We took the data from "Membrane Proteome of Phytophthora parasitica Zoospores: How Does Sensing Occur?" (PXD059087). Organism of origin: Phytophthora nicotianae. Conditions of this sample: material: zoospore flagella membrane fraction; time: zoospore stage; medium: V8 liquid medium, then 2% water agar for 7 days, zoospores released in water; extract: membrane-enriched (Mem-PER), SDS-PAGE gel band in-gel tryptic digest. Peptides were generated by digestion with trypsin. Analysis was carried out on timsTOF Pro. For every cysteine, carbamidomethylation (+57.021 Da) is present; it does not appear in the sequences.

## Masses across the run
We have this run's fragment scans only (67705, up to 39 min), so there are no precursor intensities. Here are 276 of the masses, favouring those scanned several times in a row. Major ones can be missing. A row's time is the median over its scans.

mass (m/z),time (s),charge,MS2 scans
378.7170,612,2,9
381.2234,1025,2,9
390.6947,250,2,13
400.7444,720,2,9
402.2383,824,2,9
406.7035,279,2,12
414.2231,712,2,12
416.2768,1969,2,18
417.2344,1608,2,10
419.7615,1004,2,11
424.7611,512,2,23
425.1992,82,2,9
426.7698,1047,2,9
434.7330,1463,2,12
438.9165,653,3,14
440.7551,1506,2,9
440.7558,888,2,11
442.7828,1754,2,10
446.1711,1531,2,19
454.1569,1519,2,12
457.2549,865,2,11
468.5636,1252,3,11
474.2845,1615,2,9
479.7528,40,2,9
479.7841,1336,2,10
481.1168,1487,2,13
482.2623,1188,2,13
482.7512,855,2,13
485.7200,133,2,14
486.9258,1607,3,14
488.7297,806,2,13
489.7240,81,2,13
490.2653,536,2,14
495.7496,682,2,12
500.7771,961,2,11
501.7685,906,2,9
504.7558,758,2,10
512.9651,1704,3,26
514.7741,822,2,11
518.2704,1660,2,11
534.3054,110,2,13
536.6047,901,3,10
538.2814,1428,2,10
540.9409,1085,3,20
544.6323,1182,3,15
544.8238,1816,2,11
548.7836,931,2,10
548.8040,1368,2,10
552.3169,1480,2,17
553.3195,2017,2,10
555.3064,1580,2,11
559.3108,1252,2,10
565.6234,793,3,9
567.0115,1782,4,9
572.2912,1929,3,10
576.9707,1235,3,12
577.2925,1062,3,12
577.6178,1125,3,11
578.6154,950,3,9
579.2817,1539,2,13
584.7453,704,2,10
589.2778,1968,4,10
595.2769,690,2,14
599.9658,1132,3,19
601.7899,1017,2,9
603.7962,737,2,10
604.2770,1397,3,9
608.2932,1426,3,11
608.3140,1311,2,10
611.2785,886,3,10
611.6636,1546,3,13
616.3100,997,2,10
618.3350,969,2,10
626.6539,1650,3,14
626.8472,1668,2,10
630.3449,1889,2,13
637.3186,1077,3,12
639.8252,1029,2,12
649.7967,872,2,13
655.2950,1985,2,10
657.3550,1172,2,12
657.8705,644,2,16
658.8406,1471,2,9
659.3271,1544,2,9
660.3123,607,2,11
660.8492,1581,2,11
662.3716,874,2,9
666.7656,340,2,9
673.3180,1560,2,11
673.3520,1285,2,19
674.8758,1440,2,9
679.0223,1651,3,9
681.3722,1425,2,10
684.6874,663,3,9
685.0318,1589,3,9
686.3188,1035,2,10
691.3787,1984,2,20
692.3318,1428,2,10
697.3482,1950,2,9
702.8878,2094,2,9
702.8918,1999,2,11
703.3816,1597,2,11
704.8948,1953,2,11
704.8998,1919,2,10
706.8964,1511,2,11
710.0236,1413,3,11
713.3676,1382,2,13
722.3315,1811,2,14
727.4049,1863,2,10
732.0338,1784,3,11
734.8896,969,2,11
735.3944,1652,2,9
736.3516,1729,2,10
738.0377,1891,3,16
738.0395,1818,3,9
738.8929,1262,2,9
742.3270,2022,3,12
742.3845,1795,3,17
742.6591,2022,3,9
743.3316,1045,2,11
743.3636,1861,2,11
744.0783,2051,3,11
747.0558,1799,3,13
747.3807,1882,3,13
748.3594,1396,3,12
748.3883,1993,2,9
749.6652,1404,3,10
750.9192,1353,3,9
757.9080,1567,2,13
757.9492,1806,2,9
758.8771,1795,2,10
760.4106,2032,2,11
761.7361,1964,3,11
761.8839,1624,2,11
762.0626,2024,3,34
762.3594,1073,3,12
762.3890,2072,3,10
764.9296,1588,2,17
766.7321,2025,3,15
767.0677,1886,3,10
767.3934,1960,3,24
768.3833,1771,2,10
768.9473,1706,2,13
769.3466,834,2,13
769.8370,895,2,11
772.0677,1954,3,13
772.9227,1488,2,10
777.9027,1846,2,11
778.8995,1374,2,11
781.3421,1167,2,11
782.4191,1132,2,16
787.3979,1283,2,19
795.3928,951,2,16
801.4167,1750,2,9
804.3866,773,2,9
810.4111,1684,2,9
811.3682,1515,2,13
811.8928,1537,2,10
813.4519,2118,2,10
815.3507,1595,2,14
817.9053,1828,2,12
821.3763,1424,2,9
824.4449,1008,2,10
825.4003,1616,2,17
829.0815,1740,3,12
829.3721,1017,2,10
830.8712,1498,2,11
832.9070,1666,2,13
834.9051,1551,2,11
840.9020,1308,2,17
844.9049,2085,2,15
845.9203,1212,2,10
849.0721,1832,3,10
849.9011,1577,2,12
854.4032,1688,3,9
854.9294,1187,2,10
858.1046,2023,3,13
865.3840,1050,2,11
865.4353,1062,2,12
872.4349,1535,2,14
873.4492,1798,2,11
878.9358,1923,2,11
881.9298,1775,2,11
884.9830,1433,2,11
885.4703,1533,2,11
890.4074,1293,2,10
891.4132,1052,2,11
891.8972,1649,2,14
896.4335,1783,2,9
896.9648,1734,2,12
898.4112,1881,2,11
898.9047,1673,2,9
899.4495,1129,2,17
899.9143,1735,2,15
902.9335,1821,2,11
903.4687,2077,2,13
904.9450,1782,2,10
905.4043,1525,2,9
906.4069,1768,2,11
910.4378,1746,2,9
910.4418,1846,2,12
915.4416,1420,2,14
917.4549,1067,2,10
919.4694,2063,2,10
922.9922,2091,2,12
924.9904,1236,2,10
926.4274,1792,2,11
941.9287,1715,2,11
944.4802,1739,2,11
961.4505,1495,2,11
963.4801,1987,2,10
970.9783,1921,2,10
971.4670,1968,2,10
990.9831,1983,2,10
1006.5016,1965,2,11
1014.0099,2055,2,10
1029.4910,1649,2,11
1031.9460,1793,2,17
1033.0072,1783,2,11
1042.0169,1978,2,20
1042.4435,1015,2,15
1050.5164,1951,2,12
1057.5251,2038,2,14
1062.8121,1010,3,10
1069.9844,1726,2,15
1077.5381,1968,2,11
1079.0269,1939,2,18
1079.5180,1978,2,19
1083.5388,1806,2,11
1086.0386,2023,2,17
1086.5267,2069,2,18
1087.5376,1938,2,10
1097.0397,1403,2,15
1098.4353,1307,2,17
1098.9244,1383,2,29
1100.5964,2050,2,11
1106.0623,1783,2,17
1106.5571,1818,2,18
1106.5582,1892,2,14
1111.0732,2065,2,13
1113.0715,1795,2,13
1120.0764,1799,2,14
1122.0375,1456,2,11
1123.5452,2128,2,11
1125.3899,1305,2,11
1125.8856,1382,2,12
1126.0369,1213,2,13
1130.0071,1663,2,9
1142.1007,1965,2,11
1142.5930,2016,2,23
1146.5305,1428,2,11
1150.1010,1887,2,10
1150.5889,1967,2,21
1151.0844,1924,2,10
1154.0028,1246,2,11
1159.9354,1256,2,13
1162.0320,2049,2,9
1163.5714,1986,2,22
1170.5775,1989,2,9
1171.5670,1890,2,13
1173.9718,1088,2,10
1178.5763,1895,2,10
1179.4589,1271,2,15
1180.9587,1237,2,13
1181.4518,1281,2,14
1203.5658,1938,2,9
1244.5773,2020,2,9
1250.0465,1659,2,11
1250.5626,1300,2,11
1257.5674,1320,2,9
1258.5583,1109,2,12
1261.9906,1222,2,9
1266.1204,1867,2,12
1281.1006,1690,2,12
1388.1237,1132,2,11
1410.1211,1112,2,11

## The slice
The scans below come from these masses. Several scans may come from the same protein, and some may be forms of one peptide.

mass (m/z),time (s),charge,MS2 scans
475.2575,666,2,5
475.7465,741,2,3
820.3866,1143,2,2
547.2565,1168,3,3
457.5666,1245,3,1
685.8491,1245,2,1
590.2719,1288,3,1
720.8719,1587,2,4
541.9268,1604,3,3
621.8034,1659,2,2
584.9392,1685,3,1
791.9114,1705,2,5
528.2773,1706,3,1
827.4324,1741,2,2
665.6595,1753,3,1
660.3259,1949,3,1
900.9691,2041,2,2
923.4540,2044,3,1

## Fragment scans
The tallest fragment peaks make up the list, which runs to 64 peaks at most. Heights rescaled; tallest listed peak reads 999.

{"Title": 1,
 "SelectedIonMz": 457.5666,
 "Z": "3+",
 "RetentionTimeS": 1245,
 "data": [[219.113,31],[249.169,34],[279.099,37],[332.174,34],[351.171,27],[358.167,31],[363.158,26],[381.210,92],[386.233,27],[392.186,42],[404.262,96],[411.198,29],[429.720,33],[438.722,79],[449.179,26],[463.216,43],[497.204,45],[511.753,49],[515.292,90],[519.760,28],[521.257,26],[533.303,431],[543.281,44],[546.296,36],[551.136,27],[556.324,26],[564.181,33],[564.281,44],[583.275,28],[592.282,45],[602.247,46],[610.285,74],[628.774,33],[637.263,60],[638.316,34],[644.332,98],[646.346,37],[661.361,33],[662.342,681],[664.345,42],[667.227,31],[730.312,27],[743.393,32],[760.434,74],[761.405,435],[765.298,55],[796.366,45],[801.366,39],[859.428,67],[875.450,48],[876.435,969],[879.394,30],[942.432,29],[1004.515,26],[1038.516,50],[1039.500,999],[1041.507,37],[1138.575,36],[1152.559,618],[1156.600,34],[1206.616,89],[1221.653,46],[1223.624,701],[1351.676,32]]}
Sequence: FALYDVEEQ(deam)KK (0.90)
From: Mitochondrial-processing peptidase subunit alpha-2 (AM587_10016990, W2IFE1)
Fragment annotation: 219.11 = b2 | 279.10 = internal YD | 381.21 = y6^2 | 392.19 = internal LYD | 429.72 = y7-18^2 | 438.72 = y7^2 | 515.29 = y4-18 | 533.30 = y4 | 592.28 = b5-18 | 610.29 = b5 | 644.33 = y5-18 | 662.34 = y5 | 743.39 = y6-18 | 761.41 = y6 | 876.44 = y7 | 1039.50 = y8 | 1152.56 = y9 | 1206.62 = y10-17 | 1223.62 = y10

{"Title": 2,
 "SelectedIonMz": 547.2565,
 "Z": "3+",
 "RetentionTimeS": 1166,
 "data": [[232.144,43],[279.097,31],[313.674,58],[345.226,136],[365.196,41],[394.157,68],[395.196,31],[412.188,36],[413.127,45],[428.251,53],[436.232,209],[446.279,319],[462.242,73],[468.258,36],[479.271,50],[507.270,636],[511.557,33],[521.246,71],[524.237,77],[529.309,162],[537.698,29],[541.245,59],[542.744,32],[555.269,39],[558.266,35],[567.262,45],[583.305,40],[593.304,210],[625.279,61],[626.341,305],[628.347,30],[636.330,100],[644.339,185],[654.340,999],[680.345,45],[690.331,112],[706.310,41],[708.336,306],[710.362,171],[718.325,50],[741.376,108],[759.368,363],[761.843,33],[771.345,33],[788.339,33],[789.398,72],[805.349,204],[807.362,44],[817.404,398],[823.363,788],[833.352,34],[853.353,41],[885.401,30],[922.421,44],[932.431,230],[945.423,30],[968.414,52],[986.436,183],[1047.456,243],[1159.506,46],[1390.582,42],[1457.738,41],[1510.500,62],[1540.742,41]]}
Sequence: GVHAAAFYDDM(ox)TLGR (0.99)
From: Mitochondrial-processing peptidase subunit alpha-2 (AM587_10016990, W2IFE1)
Fragment annotation: 232.14 = y2 | 279.10 = internal YD | 345.23 = y3 | 365.20 = b4 | 412.19 = y7^2 | 436.23 = b5 | 446.28 = y4 | 507.27 = b6 | 524.24 = b10^2 | 529.31 = y5-64 | 541.25 = precursor-18^3 | 567.26 = y9^2 | 593.30 = y5 | 626.34 = a7 | 636.33 = b7-18 | 644.34 = y6-64 | 654.34 = b7 | 690.33 = y6-18 | 708.34 = y6 | 759.37 = y7-64 | 805.35 = y7-18 | 817.40 = b8 | 823.36 = y7 | 932.43 = b9 | 968.41 = y8-18 | 986.44 = y8 | 1047.46 = b10

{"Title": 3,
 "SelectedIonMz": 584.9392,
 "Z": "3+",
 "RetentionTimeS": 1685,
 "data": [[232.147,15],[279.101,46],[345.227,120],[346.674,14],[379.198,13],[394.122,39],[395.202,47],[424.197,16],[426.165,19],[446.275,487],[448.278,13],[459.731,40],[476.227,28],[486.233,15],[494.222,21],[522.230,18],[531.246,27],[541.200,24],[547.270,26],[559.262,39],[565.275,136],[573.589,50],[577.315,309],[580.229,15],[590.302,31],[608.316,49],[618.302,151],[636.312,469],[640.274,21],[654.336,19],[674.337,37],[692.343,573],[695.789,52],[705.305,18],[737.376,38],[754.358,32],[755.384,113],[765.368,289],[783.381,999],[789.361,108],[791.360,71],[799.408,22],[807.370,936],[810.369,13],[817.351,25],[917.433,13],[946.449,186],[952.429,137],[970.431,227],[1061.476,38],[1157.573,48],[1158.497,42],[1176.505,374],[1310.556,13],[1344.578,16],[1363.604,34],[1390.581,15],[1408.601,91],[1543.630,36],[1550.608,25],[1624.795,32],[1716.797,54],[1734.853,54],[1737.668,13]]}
Sequence: EGVHAAAFYDDMTLGR (0.99)
From: Mitochondrial-processing peptidase subunit alpha-2 (AM587_10016990, W2IFE1)
Fragment annotation: 279.10 = internal YD | 345.23 = y3 | 346.67 = y6^2 | 426.17 = internal FYD | 446.28 = y4 | 476.23 = b5-18 | 522.23 = b10-18^2 | 531.25 = b10^2 | 541.20 = internal FYDD | 547.27 = b6-18 | 559.26 = y9^2 | 565.28 = b6 | 577.32 = y5 | 608.32 = a7 | 618.30 = b7-18 | 636.31 = b7 | 674.34 = y6-18 | 692.34 = y6 | 695.79 = b13-18^2 | 755.38 = a8 | 765.37 = b8-18 | 783.38 = b8 | 789.36 = y7-18 | 807.37 = y7 | 946.45 = b9 | 952.43 = y8-18 | 970.43 = y8 | 1061.48 = b10 | 1158.50 = b11-18 | 1176.51 = b11 | 1390.58 = b13-18 | 1408.60 = b13

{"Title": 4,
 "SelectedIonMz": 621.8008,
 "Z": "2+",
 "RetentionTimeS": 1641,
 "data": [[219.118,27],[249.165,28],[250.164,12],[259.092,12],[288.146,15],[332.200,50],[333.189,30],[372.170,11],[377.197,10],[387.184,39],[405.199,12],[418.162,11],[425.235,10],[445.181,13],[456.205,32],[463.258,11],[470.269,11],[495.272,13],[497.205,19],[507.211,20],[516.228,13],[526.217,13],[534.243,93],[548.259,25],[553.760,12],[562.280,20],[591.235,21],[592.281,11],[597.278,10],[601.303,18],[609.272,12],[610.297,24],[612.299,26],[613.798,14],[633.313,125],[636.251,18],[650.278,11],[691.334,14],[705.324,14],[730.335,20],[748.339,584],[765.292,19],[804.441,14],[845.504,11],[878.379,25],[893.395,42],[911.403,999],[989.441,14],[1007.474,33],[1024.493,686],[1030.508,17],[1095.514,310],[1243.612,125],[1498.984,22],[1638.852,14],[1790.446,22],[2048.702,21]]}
Compared with scan 1, the neutral mass is about 128.09 Da lighter. Shared peaks include scan 1's b5. Shifted by that mass: that scan's y5 to 534.24 (y4 here), y6 to 633.31 (y5 here), y7 to 748.34 (y6 here), y8 to 911.40 (y7 here), y10 to 1095.51 (y9 here).
Sequence: FALYDVEEQ(deam)K (0.98)
From: Mitochondrial-processing peptidase subunit alpha-2 (AM587_10016990, W2IFE1)
Fragment annotation: 259.09 = internal EE | 332.20 = b3 | 387.18 = y3-18 | 405.20 = y3 | 456.21 = y7^2 | 507.21 = internal YDVE | 516.23 = y4-18 | 534.24 = y4 | 548.26 = y9^2 | 592.28 = b5-18 | 610.30 = b5 | 633.31 = y5 | 730.34 = y6-18 | 748.34 = y6 | 893.40 = y7-18 | 911.40 = y7 | 1007.47 = y8-17 | 1024.49 = y8 | 1095.51 = y9

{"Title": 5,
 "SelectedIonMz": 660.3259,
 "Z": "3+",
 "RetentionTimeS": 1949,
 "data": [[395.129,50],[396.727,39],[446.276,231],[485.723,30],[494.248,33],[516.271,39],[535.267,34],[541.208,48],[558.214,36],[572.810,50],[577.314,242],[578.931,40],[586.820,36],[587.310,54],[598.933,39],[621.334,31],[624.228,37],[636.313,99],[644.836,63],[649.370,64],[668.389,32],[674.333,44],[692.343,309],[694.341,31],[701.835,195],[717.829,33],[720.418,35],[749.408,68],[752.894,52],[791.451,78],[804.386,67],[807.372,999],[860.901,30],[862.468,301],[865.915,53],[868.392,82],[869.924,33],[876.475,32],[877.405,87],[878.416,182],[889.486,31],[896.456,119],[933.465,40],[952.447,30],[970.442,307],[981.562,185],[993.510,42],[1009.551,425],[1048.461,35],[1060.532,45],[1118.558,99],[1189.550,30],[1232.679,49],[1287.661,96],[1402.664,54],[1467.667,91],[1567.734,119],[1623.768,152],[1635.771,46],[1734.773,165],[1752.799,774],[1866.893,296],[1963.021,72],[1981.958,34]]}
Compared with scan 3, the neutral mass is about 226.16 Da heavier. Shared peaks include scan 3's y4, y5, y6, y7 and y8. Moved by the same mass: that scan's b6 to 791.45 (b8 here), b7 to 862.47 (b9 here), b8 to 1009.55 (b10 here), b10 to 1287.66 (b12 here), b11 to 1402.66 (b13 here).
Sequence: LLEGVHAAAFYDDMTLGR (0.99)
From: Mitochondrial-processing peptidase subunit alpha-2 (AM587_10016990, W2IFE1)
Fragment annotation: 446.28 = y4 | 485.72 = y8^2 | 577.31 = y5 | 586.82 = b11^2 | 649.37 = b6 | 674.33 = y6-18 | 692.34 = y6 | 701.84 = b13^2 | 720.42 = b7 | 791.45 = b8 | 807.37 = y7 | 862.47 = b9 | 868.39 = y16-17^2 | 933.47 = y17^2 | 970.44 = y8 | 981.56 = a10 | 1009.55 = b10 | 1287.66 = b12 | 1402.66 = b13 | 1467.67 = y13 | 1623.77 = y15 | 1734.77 = y16-18 | 1752.80 = y16

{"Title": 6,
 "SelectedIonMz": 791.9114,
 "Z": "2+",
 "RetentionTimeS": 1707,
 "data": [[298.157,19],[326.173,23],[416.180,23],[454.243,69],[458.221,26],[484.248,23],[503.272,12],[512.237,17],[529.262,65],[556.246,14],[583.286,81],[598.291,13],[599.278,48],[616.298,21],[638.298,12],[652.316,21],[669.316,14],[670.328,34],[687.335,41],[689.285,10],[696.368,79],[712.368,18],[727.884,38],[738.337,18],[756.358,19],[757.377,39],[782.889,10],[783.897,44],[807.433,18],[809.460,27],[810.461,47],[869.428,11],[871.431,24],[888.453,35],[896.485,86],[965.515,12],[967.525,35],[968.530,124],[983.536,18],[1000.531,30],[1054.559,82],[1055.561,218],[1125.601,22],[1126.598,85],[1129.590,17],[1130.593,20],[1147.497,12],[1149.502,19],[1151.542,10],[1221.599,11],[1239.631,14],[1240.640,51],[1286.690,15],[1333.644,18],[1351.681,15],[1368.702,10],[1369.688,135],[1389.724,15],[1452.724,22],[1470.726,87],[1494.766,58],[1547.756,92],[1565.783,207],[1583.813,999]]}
Sequence: ITENASASLLEGVHAA (0.99)
From: Mitochondrial-processing peptidase subunit alpha-2 (AM587_10016990, W2IFE1)
Fragment annotation: 326.17 = b3-18 | 416.18 = internal TENA | 454.24 = y5 | 458.22 = b4 | 512.24 = b5-17 | 529.26 = b5 | 583.29 = y6 | 598.29 = b6-18 | 599.28 = b6-17 | 616.30 = b6 | 669.32 = b7-18 | 687.34 = b7 | 696.37 = y7 | 756.36 = b8-18 | 782.89 = precursor-18^2 | 809.46 = y8 | 869.43 = b9-18 | 896.49 = y9 | 967.53 = y10 | 1000.53 = b10 | 1054.56 = y11 | 1125.60 = y12 | 1129.59 = b11 | 1130.59 = b11 isotope | 1221.60 = y13-18 | 1239.63 = y13 | 1368.70 = y14 | 1452.72 = y15-17

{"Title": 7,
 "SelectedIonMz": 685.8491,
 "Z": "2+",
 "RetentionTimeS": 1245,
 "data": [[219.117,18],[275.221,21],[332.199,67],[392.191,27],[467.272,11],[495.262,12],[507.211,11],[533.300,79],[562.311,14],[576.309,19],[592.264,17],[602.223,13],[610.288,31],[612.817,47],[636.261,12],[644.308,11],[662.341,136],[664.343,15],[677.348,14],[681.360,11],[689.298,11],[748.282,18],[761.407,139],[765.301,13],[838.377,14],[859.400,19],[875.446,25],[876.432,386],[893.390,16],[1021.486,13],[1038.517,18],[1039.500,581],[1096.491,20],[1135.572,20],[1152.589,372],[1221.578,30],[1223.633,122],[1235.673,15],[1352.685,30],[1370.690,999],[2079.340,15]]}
Same neutral mass as scan 1, in a different charge state and at about the same time. The peaks in common include that scan's b2, b5, y4, y5, y6, y7, y8 and y10.
Sequence: FALYDVEEQ(deam)KK (0.90)
From: Mitochondrial-processing peptidase subunit alpha-2 (AM587_10016990, W2IFE1)
Fragment annotation: 219.12 = b2 | 332.20 = b3 | 467.27 = a4 | 495.26 = b4 | 507.21 = internal YDVE | 533.30 = y4 | 610.29 = b5 | 662.34 = y5 | 677.35 = precursor-17^2 | 761.41 = y6 | 859.40 = y7-17 | 876.43 = y7 | 1021.49 = y8-18 | 1039.50 = y8 | 1096.49 = b9 | 1135.57 = y9-17 | 1152.59 = y9 | 1223.63 = y10 | 1370.69 = precursor

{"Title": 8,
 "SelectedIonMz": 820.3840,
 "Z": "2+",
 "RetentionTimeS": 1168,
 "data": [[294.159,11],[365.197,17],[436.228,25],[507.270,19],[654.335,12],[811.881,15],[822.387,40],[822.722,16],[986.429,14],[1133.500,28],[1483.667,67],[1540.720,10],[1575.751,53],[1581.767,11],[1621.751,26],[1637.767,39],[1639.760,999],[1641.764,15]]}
Same neutral mass as scan 2, at another charge and at about the same time. The peaks in common include scan 2's b4, b5, b6, b7 and y8.
Sequence: GVHAAAFYDDM(ox)TLGR (0.90)
From: Mitochondrial-processing peptidase subunit alpha-2 (AM587_10016990, W2IFE1)
Fragment annotation: 294.16 = b3 | 365.20 = b4 | 436.23 = b5 | 507.27 = b6 | 654.34 = b7 | 811.88 = precursor-17^2 | 986.43 = y8 | 1133.50 = y9 | 1483.67 = y13 | 1639.76 = precursor

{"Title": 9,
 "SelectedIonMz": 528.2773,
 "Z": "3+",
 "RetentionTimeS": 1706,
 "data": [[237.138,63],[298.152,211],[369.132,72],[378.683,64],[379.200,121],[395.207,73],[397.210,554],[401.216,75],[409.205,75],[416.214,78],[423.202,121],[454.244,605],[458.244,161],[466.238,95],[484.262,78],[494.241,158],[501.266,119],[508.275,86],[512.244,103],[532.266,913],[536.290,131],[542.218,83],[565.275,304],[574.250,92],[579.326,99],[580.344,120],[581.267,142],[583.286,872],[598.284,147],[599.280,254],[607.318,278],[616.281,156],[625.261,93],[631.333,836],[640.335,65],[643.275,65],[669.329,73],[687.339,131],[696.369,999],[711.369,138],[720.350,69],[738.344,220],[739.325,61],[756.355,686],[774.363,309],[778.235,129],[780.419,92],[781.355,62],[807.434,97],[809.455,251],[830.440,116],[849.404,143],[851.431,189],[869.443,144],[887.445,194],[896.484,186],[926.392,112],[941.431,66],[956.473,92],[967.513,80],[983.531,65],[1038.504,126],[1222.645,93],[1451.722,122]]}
Same neutral mass as scan 6, in a different charge state and at about the same time. Shared peaks include that scan's b7, y5, y6, y7, y8, y9 and y10.
Sequence: ITENASASLLEGVHAA (0.90)
From: Mitochondrial-processing peptidase subunit alpha-2 (AM587_10016990, W2IFE1)
Fragment annotation: 298.15 = y3 | 423.20 = internal EGVH | 454.24 = y5 | 484.26 = y10^2 | 512.24 = b5-17 | 565.28 = y6-18 | 583.29 = y6 | 598.28 = b6-18 | 669.33 = b7-18 | 687.34 = b7 | 696.37 = y7 | 756.36 = b8-18 | 774.36 = b8 | 809.46 = y8 | 869.44 = b9-18 | 887.45 = b9 | 896.48 = y9 | 967.51 = y10 | 1451.72 = y15-18

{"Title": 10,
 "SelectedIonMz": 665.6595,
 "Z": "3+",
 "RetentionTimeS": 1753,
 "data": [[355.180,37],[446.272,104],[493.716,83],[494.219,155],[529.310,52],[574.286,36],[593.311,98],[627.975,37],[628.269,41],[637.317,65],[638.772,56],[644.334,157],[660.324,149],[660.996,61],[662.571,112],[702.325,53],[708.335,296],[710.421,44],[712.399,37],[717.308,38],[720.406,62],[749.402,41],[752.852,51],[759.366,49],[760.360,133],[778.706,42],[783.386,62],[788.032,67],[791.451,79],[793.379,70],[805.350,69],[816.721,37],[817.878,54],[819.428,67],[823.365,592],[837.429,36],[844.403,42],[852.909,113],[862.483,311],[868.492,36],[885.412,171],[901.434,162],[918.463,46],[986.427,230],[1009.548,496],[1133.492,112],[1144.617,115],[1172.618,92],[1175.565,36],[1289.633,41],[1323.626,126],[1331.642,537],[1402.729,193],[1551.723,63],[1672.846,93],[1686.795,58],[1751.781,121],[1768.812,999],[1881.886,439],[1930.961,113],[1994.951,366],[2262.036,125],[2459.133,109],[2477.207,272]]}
Relative to scan 5, this peptide measures about 16.00 Da heavier. The peaks in common include that scan's b7, b8, b9, b10 and y4. Shifted by that mass, divided by the ion's charge: that scan's y5 to 593.31, y6 to 708.34, y7 to 823.37, y8 to 986.43, y8^2 to 493.72.
Sequence: LLEGVHAAAFYDDM(ox)TLGR (0.99)
From: Mitochondrial-processing peptidase subunit alpha-2 (AM587_10016990, W2IFE1)
Fragment annotation: 446.27 = y4 | 493.72 = y8^2 | 529.31 = y5-64 | 593.31 = y5 | 644.33 = b12^2 | 708.34 = y6 | 720.41 = b7 | 759.37 = y7-64 | 791.45 = b8 | 805.35 = y7-18 | 823.37 = y7 | 862.48 = b9 | 986.43 = y8 | 1009.55 = b10 | 1133.49 = y9 | 1144.62 = a11 | 1172.62 = b11 | 1751.78 = y16-17 | 1768.81 = y16 | 1881.89 = y17

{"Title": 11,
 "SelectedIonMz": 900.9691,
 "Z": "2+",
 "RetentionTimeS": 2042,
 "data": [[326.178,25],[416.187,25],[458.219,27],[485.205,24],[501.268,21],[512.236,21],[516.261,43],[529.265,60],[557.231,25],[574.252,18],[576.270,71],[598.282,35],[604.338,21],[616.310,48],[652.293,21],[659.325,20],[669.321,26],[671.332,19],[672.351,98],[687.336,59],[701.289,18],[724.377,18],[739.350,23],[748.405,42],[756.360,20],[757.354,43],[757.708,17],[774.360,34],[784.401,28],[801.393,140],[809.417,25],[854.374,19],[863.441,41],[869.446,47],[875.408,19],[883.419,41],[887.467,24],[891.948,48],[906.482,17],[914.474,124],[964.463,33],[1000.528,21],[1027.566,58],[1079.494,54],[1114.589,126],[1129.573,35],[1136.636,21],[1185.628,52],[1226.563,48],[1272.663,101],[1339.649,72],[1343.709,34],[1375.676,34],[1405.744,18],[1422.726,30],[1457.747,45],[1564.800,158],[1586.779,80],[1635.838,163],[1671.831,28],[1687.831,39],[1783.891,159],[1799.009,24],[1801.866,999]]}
Relative to scan 9, the neutral mass is about 218.11 Da heavier. The peaks in common include that scan's b7 and b8. Shifted by that mass: that scan's y3 to 516.26 (y5 here), y5 to 672.35 (y7 here), y6 to 801.39 (y8 here), y7 to 914.47 (y9 here), y8 to 1027.57 (y10 here).
Sequence: ITENASASLLEGVHAAAF (0.99)
From: Mitochondrial-processing peptidase subunit alpha-2 (AM587_10016990, W2IFE1)
Fragment annotation: 458.22 = b4 | 501.27 = a5 | 512.24 = b5-17 | 516.26 = y5 | 529.27 = b5 | 598.28 = b6-18 | 669.32 = b7-18 | 672.35 = y7 | 687.34 = b7 | 756.36 = b8-18 | 774.36 = b8 | 801.39 = y8 | 809.42 = b17-18^2 | 869.45 = b9-18 | 891.95 = precursor-18^2 | 914.47 = y9 | 1000.53 = b10 | 1027.57 = y10 | 1114.59 = y11 | 1129.57 = b11 | 1185.63 = y12 | 1272.66 = y13 | 1343.71 = y14 | 1422.73 = b14 | 1457.75 = y15 | 1564.80 = b16 | 1586.78 = y16 | 1635.84 = b17 | 1687.83 = y17

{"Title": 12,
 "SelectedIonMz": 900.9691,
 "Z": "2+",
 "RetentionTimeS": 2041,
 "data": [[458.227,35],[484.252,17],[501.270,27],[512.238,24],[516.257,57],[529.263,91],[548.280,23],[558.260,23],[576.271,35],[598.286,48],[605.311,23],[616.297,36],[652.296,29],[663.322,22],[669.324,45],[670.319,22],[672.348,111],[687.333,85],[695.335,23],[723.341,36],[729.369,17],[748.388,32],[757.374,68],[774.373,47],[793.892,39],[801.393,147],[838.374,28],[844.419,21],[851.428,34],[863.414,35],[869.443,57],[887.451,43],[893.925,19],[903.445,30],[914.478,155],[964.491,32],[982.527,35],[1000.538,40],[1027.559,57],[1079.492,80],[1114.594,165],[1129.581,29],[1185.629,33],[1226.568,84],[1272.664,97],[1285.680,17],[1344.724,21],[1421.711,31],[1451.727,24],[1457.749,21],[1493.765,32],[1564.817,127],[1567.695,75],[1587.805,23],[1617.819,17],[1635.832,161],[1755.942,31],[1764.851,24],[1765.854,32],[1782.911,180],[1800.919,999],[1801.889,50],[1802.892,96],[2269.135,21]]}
Same precursor as scan 11 and at about the same time. Recurring here: scan 11's y7, y8, y9, y10, y11, y12, y13 and y15.
Sequence: ITENASASLLEGVHAAAF (0.99)
From: Mitochondrial-processing peptidase subunit alpha-2 (AM587_10016990, W2IFE1)
Fragment annotation: 458.23 = b4 | 501.27 = a5 | 512.24 = b5-17 | 516.26 = y5 | 529.26 = b5 | 598.29 = b6-18 | 616.30 = b6 | 669.32 = b7-18 | 672.35 = y7 | 687.33 = b7 | 729.37 = y15^2 | 774.37 = b8 | 793.89 = y16^2 | 801.39 = y8 | 844.42 = y17^2 | 869.44 = b9-18 | 887.45 = b9 | 914.48 = y9 | 982.53 = b10-18 | 1000.54 = b10 | 1027.56 = y10 | 1114.59 = y11 | 1129.58 = b11 | 1185.63 = y12 | 1272.66 = y13 | 1285.68 = b13 | 1457.75 = y15 | 1493.77 = b15 | 1564.82 = b16 | 1617.82 = b17-18 | 1635.83 = b17 | 1800.92 = precursor

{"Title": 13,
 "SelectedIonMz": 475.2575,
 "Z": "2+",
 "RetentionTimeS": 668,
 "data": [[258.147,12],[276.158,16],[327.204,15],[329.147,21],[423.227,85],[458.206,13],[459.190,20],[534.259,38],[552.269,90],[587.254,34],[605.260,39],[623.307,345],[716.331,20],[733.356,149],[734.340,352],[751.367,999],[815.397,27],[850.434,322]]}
Sequence: VVQAEFEK (0.99)
From: Mitochondrial-processing peptidase subunit alpha-2 (AM587_10016990, W2IFE1)
Fragment annotation: 258.15 = y2-18 | 276.16 = y2 | 327.20 = b3 | 329.15 = internal QAE | 423.23 = y3 | 534.26 = y4-18 | 552.27 = y4 | 623.31 = y5 | 733.36 = y6-18 | 734.34 = y6-17 | 751.37 = y6 | 850.43 = y7

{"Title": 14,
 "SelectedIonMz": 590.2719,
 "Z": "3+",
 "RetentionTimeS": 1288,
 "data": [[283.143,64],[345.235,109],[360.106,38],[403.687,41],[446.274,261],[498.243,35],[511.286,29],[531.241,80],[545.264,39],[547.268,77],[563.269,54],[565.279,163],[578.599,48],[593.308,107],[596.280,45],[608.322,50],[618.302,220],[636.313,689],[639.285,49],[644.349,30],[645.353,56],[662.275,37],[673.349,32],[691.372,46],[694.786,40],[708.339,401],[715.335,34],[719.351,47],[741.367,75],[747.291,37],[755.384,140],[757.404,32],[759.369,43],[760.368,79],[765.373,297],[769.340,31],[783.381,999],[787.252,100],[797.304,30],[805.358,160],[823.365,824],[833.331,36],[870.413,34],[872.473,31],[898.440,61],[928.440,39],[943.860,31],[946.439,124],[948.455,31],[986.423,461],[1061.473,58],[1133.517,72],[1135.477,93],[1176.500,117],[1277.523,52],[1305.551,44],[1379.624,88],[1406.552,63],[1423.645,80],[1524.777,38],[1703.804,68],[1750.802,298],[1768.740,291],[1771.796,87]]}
Against scan 3, this peptide measures about 16.00 Da heavier. Recurring here: scan 3's b6, b7, b8, b9, b10, b10^2, b11 and y4. Shifted by that mass: that scan's y5 to 593.31, y6 to 708.34, y7 to 823.37, y8 to 986.42.
Sequence: EGVHAAAFYDDM(ox)TLGR (0.99)
From: Mitochondrial-processing peptidase subunit alpha-2 (AM587_10016990, W2IFE1)
Fragment annotation: 283.14 = b6^2 | 446.27 = y4 | 531.24 = b10^2 | 547.27 = b6-18 | 565.28 = b6 | 593.31 = y5 | 608.32 = a7 | 618.30 = b7-18 | 636.31 = b7 | 662.28 = b12^2 | 708.34 = y6 | 755.38 = a8 | 759.37 = y7-64 | 765.37 = b8-18 | 769.34 = b14^2 | 783.38 = b8 | 805.36 = y7-18 | 823.37 = y7 | 928.44 = b9-18 | 946.44 = b9 | 986.42 = y8 | 1061.47 = b10 | 1176.50 = b11

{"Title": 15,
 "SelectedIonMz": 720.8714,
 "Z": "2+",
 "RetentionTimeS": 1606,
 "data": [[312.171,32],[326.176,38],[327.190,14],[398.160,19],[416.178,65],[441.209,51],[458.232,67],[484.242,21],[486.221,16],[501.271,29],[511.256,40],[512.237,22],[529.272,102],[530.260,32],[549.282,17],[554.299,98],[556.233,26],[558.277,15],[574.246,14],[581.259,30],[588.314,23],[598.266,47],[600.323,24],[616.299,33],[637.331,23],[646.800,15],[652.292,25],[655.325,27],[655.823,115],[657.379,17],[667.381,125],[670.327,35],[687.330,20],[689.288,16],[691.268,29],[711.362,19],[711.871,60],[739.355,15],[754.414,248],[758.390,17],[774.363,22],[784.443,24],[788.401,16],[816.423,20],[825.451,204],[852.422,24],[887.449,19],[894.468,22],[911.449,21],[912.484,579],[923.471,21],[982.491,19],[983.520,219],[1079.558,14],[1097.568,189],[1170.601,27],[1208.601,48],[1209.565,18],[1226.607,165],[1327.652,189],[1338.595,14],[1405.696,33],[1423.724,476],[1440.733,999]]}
Compared with scan 6, this peptide measures about 142.08 Da lighter. Recurring here: scan 6's b4, b5, b6 and b7. Shifted by that mass: that scan's y5 to 312.17 (y3 here), y6 to 441.21 (y4 here), y7 to 554.30 (y5 here), y8 to 667.38 (y6 here), y9 to 754.41 (y7 here).
Sequence: ITENASASLLEGVH (0.99)
From: Mitochondrial-processing peptidase subunit alpha-2 (AM587_10016990, W2IFE1)
Fragment annotation: 312.17 = y3 | 326.18 = b3-18 | 416.18 = internal TENA | 441.21 = y4 | 458.23 = b4 | 501.27 = a5 | 511.26 = b5-18 | 512.24 = b5-17 | 529.27 = b5 | 549.28 = y11^2 | 554.30 = y5 | 616.30 = b6 | 655.33 = y13-18^2 | 655.82 = y13-17^2 | 667.38 = y6 | 687.33 = b7 | 711.87 = precursor-18^2 | 754.41 = y7 | 774.36 = b8 | 825.45 = y8 | 887.45 = b9 | 894.47 = y9-18 | 912.48 = y9 | 983.52 = y10 | 1079.56 = y11-18 | 1097.57 = y11 | 1208.60 = y12-18 | 1209.57 = y12-17 | 1226.61 = y12 | 1327.65 = y13 | 1440.73 = precursor

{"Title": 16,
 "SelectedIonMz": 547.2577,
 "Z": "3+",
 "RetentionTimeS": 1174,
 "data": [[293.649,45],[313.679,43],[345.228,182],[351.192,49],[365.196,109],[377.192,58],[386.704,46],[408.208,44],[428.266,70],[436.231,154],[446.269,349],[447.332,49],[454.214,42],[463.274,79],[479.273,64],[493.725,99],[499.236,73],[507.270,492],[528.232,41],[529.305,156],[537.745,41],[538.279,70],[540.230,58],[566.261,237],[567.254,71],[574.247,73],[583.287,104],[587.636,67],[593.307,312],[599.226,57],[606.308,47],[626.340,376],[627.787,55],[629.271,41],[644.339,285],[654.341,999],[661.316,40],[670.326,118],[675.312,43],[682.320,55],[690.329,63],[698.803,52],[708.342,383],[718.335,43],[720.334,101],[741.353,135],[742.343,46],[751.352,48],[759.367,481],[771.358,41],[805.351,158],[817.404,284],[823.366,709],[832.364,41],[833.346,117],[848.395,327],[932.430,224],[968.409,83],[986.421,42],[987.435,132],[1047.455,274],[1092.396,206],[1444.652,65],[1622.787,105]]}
Same neutral mass as scan 8, at another charge and at about the same time. Recurring here: that scan's b4, b5, b6, b7 and y8.
Sequence: GVHAAAFYDDM(ox)TLGR (0.99)
From: Mitochondrial-processing peptidase subunit alpha-2 (AM587_10016990, W2IFE1)
Fragment annotation: 345.23 = y3 | 365.20 = b4 | 428.27 = y4-18 | 436.23 = b5 | 446.27 = y4 | 479.27 = a6 | 493.73 = y8^2 | 507.27 = b6 | 567.25 = y9^2 | 593.31 = y5 | 626.34 = a7 | 629.27 = y11-18^2 | 644.34 = y6-64 | 654.34 = b7 | 690.33 = y6-18 | 708.34 = y6 | 742.34 = y13^2 | 759.37 = y7-64 | 805.35 = y7-18 | 817.40 = b8 | 823.37 = y7 | 932.43 = b9 | 968.41 = y8-18 | 986.42 = y8 | 1047.46 = b10

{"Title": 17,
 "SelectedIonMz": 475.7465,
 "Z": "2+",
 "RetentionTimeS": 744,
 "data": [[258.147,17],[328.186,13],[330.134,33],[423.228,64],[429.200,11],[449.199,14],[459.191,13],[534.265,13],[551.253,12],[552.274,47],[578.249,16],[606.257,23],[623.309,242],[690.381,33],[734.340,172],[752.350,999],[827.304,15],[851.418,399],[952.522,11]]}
Relative to scan 13, the neutral mass is about 0.98 Da heavier. The peaks in common include scan 13's y3, y4 and y5. Moved by the same mass: scan 13's b3 to 328.19, y6 to 752.35, y7 to 851.42.
Sequence: VVQ(deam)AEFEK (0.99)
From: Mitochondrial-processing peptidase subunit alpha-2 (AM587_10016990, W2IFE1)
Fragment annotation: 258.15 = y2-18 | 328.19 = b3 | 330.13 = internal Q(deam)AE | 423.23 = y3 | 429.20 = internal VQ(deam)AE | 534.27 = y4-18 | 552.27 = y4 | 623.31 = y5 | 734.34 = y6-18 | 752.35 = y6 | 851.42 = y7

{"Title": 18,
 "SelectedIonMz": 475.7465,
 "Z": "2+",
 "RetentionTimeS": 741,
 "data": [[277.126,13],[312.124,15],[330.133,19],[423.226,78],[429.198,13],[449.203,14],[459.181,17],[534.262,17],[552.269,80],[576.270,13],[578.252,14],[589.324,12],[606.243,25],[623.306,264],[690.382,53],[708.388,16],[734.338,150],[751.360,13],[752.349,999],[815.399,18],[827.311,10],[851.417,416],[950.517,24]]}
The same precursor as scan 17 and at about the same time. Recurring here: that scan's y3, y4, y5, y6 and y7.
Sequence: VVQ(deam)AEFEK (0.99)
From: Mitochondrial-processing peptidase subunit alpha-2 (AM587_10016990, W2IFE1)
Fragment annotation: 330.13 = internal Q(deam)AE | 423.23 = y3 | 429.20 = internal VQ(deam)AE | 534.26 = y4-18 | 552.27 = y4 | 623.31 = y5 | 734.34 = y6-18 | 752.35 = y6 | 851.42 = y7

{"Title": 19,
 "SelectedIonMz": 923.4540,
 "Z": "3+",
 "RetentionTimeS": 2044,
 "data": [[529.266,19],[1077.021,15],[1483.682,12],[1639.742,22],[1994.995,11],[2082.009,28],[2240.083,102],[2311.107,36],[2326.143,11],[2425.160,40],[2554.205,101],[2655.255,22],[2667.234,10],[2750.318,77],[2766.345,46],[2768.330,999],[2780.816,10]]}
Against scan 11, this peptide measures about 967.42 Da heavier. Recurring here: that scan's b5. Shifted by that mass: scan 11's y5 to 1483.68 (y13 here), y10 to 1995.00 (y18 here), y11 to 2082.01 (y19 here), y13 to 2240.08 (y21 here), y14 to 2311.11 (y22 here).
Sequence: ITENASASLLEGVHAAAFYDDM(ox)TLGR (0.90)
From: Mitochondrial-processing peptidase subunit alpha-2 (AM587_10016990, W2IFE1)
Fragment annotation: 529.27 = b5 | 1077.02 = y20^2 | 1483.68 = y13 | 1995.00 = y18 | 2082.01 = y19 | 2240.08 = y21 | 2311.11 = y22 | 2425.16 = y23 | 2554.21 = y24 | 2655.26 = y25 | 2768.33 = precursor

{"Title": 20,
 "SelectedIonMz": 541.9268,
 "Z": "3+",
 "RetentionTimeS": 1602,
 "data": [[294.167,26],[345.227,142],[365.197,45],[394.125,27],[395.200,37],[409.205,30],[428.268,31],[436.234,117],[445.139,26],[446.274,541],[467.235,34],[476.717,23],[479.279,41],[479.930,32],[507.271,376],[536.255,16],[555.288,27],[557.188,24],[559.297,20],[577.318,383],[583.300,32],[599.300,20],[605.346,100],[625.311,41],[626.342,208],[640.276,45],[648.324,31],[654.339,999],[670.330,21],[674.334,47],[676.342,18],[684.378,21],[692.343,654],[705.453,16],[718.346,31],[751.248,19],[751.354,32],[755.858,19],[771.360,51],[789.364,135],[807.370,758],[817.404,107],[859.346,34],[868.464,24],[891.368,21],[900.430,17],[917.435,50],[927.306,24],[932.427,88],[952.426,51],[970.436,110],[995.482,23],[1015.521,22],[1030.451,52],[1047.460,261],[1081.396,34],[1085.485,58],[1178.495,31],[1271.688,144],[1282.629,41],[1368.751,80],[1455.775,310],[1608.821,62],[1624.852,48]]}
Relative to scan 2, this peptide measures about 15.99 Da lighter. The peaks in common include that scan's b5, b6, b7, b8, b9, b10, y3 and y4. Shifted by that mass: that scan's y5 to 577.32, y6 to 692.34, y7 to 807.37, y8 to 970.44.
Sequence: GVHAAAFYDDMTLGR (0.99)
From: Mitochondrial-processing peptidase subunit alpha-2 (AM587_10016990, W2IFE1)
Fragment annotation: 345.23 = y3 | 365.20 = b4 | 394.13 = internal YDD | 409.21 = b8^2 | 428.27 = y4-18 | 436.23 = b5 | 446.27 = y4 | 476.72 = y8-18^2 | 507.27 = b6 | 536.26 = precursor-17^3 | 577.32 = y5 | 626.34 = a7 | 640.28 = b12^2 | 654.34 = b7 | 674.33 = y6-18 | 692.34 = y6 | 789.36 = y7-18 | 807.37 = y7 | 817.40 = b8 | 932.43 = b9 | 952.43 = y8-18 | 970.44 = y8 | 1047.46 = b10 | 1178.50 = b11

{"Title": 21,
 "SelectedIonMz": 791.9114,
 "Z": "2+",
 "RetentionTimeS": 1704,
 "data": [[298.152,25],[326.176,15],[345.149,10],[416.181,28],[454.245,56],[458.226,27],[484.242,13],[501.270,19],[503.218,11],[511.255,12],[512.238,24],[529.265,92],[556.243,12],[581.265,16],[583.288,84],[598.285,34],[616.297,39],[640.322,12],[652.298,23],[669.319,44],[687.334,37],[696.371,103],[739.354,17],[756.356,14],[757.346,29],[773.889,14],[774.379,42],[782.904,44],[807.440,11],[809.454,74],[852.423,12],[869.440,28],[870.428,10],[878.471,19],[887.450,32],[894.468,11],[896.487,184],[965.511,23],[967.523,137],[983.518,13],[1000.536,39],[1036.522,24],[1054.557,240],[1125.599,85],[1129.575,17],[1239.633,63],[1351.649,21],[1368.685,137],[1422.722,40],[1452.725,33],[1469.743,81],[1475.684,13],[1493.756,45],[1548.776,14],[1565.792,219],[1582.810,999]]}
The same precursor as scan 6 and at about the same time. Recurring here: that scan's y7, y8, y9, y10, y11, y12, y13 and y14.
Sequence: ITENASASLLEGVHAA (0.99)
From: Mitochondrial-processing peptidase subunit alpha-2 (AM587_10016990, W2IFE1)
Fragment annotation: 298.15 = y3 | 326.18 = b3-18 | 416.18 = internal TENA | 454.25 = y5 | 458.23 = b4 | 501.27 = a5 | 511.26 = b5-18 | 512.24 = b5-17 | 529.27 = b5 | 583.29 = y6 | 598.29 = b6-18 | 616.30 = b6 | 669.32 = b7-18 | 687.33 = b7 | 696.37 = y7 | 756.36 = b8-18 | 757.35 = b8-17 | 782.90 = precursor-18^2 | 809.45 = y8 | 869.44 = b9-18 | 870.43 = b9-17 | 878.47 = y9-18 | 887.45 = b9 | 896.49 = y9 | 967.52 = y10 | 983.52 = b10-17 | 1000.54 = b10 | 1054.56 = y11 | 1125.60 = y12 | 1129.58 = b11 | 1239.63 = y13 | 1351.65 = y14-17 | 1368.69 = y14 | 1422.72 = b14 | 1469.74 = y15 | 1493.76 = b15 | 1582.81 = precursor

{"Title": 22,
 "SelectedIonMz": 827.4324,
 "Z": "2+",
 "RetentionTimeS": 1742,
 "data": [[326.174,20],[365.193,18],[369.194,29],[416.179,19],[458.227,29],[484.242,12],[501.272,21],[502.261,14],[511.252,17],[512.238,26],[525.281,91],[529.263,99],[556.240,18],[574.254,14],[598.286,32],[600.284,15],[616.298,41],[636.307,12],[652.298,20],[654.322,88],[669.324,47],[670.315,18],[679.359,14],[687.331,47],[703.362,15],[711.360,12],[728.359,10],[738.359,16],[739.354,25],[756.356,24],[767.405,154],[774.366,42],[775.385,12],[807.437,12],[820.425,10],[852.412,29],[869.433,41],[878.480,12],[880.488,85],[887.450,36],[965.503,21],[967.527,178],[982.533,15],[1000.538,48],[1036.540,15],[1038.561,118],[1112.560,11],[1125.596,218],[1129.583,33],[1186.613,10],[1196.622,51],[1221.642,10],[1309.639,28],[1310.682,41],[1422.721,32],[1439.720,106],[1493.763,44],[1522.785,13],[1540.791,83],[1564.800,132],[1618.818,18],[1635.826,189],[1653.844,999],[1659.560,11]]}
Compared with scan 9, the neutral mass is about 71.04 Da heavier. Shared peaks include scan 9's b7, b8 and b9. Shifted by that mass: scan 9's y3 to 369.19 (y4 here), y5 to 525.28 (y6 here), y6 to 654.32 (y7 here), y7 to 767.41 (y8 here), y8 to 880.49 (y9 here).
Sequence: ITENASASLLEGVHAAA (0.99)
From: Mitochondrial-processing peptidase subunit alpha-2 (AM587_10016990, W2IFE1)
Fragment annotation: 326.17 = b3-18 | 365.19 = internal GVHA | 369.19 = y4 | 416.18 = internal TENA | 458.23 = b4 | 501.27 = a5 | 511.25 = b5-18 | 512.24 = b5-17 | 525.28 = y6 | 529.26 = b5 | 598.29 = b6-18 | 616.30 = b6 | 636.31 = y7-18 | 654.32 = y7 | 669.32 = b7-18 | 670.32 = b7-17 | 687.33 = b7 | 703.36 = b14-17^2 | 711.36 = y15-18^2 | 756.36 = b8-18 | 767.41 = y8 | 774.37 = b8 | 869.43 = b9-18 | 880.49 = y9 | 887.45 = b9 | 967.53 = y10 | 982.53 = b10-18 | 1000.54 = b10 | 1038.56 = y11 | 1112.56 = b11-17 | 1125.60 = y12 | 1129.58 = b11 | 1186.61 = b12 | 1196.62 = y13 | 1310.68 = y14 | 1422.72 = b14 | 1439.72 = y15 | 1493.76 = b15 | 1564.80 = b16 | 1653.84 = precursor

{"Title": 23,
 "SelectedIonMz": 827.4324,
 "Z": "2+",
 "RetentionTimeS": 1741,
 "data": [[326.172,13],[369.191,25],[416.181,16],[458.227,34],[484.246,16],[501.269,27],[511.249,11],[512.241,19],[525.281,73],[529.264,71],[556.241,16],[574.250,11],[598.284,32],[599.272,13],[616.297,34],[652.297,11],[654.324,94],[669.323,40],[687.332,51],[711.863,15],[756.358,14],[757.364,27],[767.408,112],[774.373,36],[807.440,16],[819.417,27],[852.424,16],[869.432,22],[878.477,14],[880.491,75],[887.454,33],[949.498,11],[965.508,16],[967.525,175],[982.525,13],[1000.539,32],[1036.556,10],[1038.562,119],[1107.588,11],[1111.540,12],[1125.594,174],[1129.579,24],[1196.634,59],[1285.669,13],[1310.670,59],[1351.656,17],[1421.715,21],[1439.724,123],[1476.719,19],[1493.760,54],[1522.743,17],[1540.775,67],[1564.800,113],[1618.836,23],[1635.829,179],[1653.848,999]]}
Same precursor as scan 22 and at about the same time. The peaks in common include that scan's y8, y9, y10, y11, y12, y13, y14 and y15.
Sequence: ITENASASLLEGVHAAA (0.99)
From: Mitochondrial-processing peptidase subunit alpha-2 (AM587_10016990, W2IFE1)
Fragment annotation: 326.17 = b3-18 | 369.19 = y4 | 416.18 = internal TENA | 458.23 = b4 | 501.27 = a5 | 511.25 = b5-18 | 512.24 = b5-17 | 525.28 = y6 | 529.26 = b5 | 598.28 = b6-18 | 599.27 = b6-17 | 616.30 = b6 | 654.32 = y7 | 669.32 = b7-18 | 687.33 = b7 | 711.86 = b14^2 | 756.36 = b8-18 | 767.41 = y8 | 774.37 = b8 | 869.43 = b9-18 | 880.49 = y9 | 887.45 = b9 | 967.53 = y10 | 982.53 = b10-18 | 1000.54 = b10 | 1038.56 = y11 | 1107.59 = y12-18 | 1125.59 = y12 | 1129.58 = b11 | 1196.63 = y13 | 1285.67 = b13 | 1310.67 = y14 | 1421.72 = y15-18 | 1439.72 = y15 | 1493.76 = b15 | 1522.74 = y16-18 | 1540.78 = y16 | 1564.80 = b16 | 1653.85 = precursor

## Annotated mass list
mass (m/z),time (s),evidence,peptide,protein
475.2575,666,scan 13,VVQAEFEK,Mitochondrial-processing peptidase subunit alpha-2 (W2IFE1)
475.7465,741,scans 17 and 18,VVQ(deam)AEFEK,Mitochondrial-processing peptidase subunit alpha-2 (W2IFE1)
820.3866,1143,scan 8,GVHAAAFYDDM(ox)TLGR,Mitochondrial-processing peptidase subunit alpha-2 (W2IFE1)
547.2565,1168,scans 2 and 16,GVHAAAFYDDM(ox)TLGR,Mitochondrial-processing peptidase subunit alpha-2 (W2IFE1)
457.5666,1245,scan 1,FALYDVEEQ(deam)KK,Mitochondrial-processing peptidase subunit alpha-2 (W2IFE1)
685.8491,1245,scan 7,FALYDVEEQ(deam)KK,Mitochondrial-processing peptidase subunit alpha-2 (W2IFE1)
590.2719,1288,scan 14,EGVHAAAFYDDM(ox)TLGR,Mitochondrial-processing peptidase subunit alpha-2 (W2IFE1)
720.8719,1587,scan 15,ITENASASLLEGVH,Mitochondrial-processing peptidase subunit alpha-2 (W2IFE1)
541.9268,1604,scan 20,GVHAAAFYDDMTLGR,Mitochondrial-processing peptidase subunit alpha-2 (W2IFE1)
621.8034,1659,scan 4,FALYDVEEQ(deam)K,Mitochondrial-processing peptidase subunit alpha-2 (W2IFE1)
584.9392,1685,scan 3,EGVHAAAFYDDMTLGR,Mitochondrial-processing peptidase subunit alpha-2 (W2IFE1)
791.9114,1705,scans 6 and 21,ITENASASLLEGVHAA,Mitochondrial-processing peptidase subunit alpha-2 (W2IFE1)
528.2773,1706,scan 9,ITENASASLLEGVHAA,Mitochondrial-processing peptidase subunit alpha-2 (W2IFE1)
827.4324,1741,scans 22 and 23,ITENASASLLEGVHAAA,Mitochondrial-processing peptidase subunit alpha-2 (W2IFE1)
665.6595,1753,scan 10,LLEGVHAAAFYDDM(ox)TLGR,Mitochondrial-processing peptidase subunit alpha-2 (W2IFE1)
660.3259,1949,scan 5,LLEGVHAAAFYDDMTLGR,Mitochondrial-processing peptidase subunit alpha-2 (W2IFE1)
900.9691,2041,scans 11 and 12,ITENASASLLEGVHAAAF,Mitochondrial-processing peptidase subunit alpha-2 (W2IFE1)
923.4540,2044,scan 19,ITENASASLLEGVHAAAFYDDM(ox)TLGR,Mitochondrial-processing peptidase subunit alpha-2 (W2IFE1)

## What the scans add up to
- Scans 1, 2, 3, 4, 5, 6, 7, 8, 9, 10, 11, 12, 13, 14, 15, 16, 17, 18, 19, 20, 21, 22 and 23: 11 peptides of Mitochondrial-processing peptidase subunit alpha-2 (AM587_10016990, W2IFE1). These scans cover residues 157-201 of its 447 residues.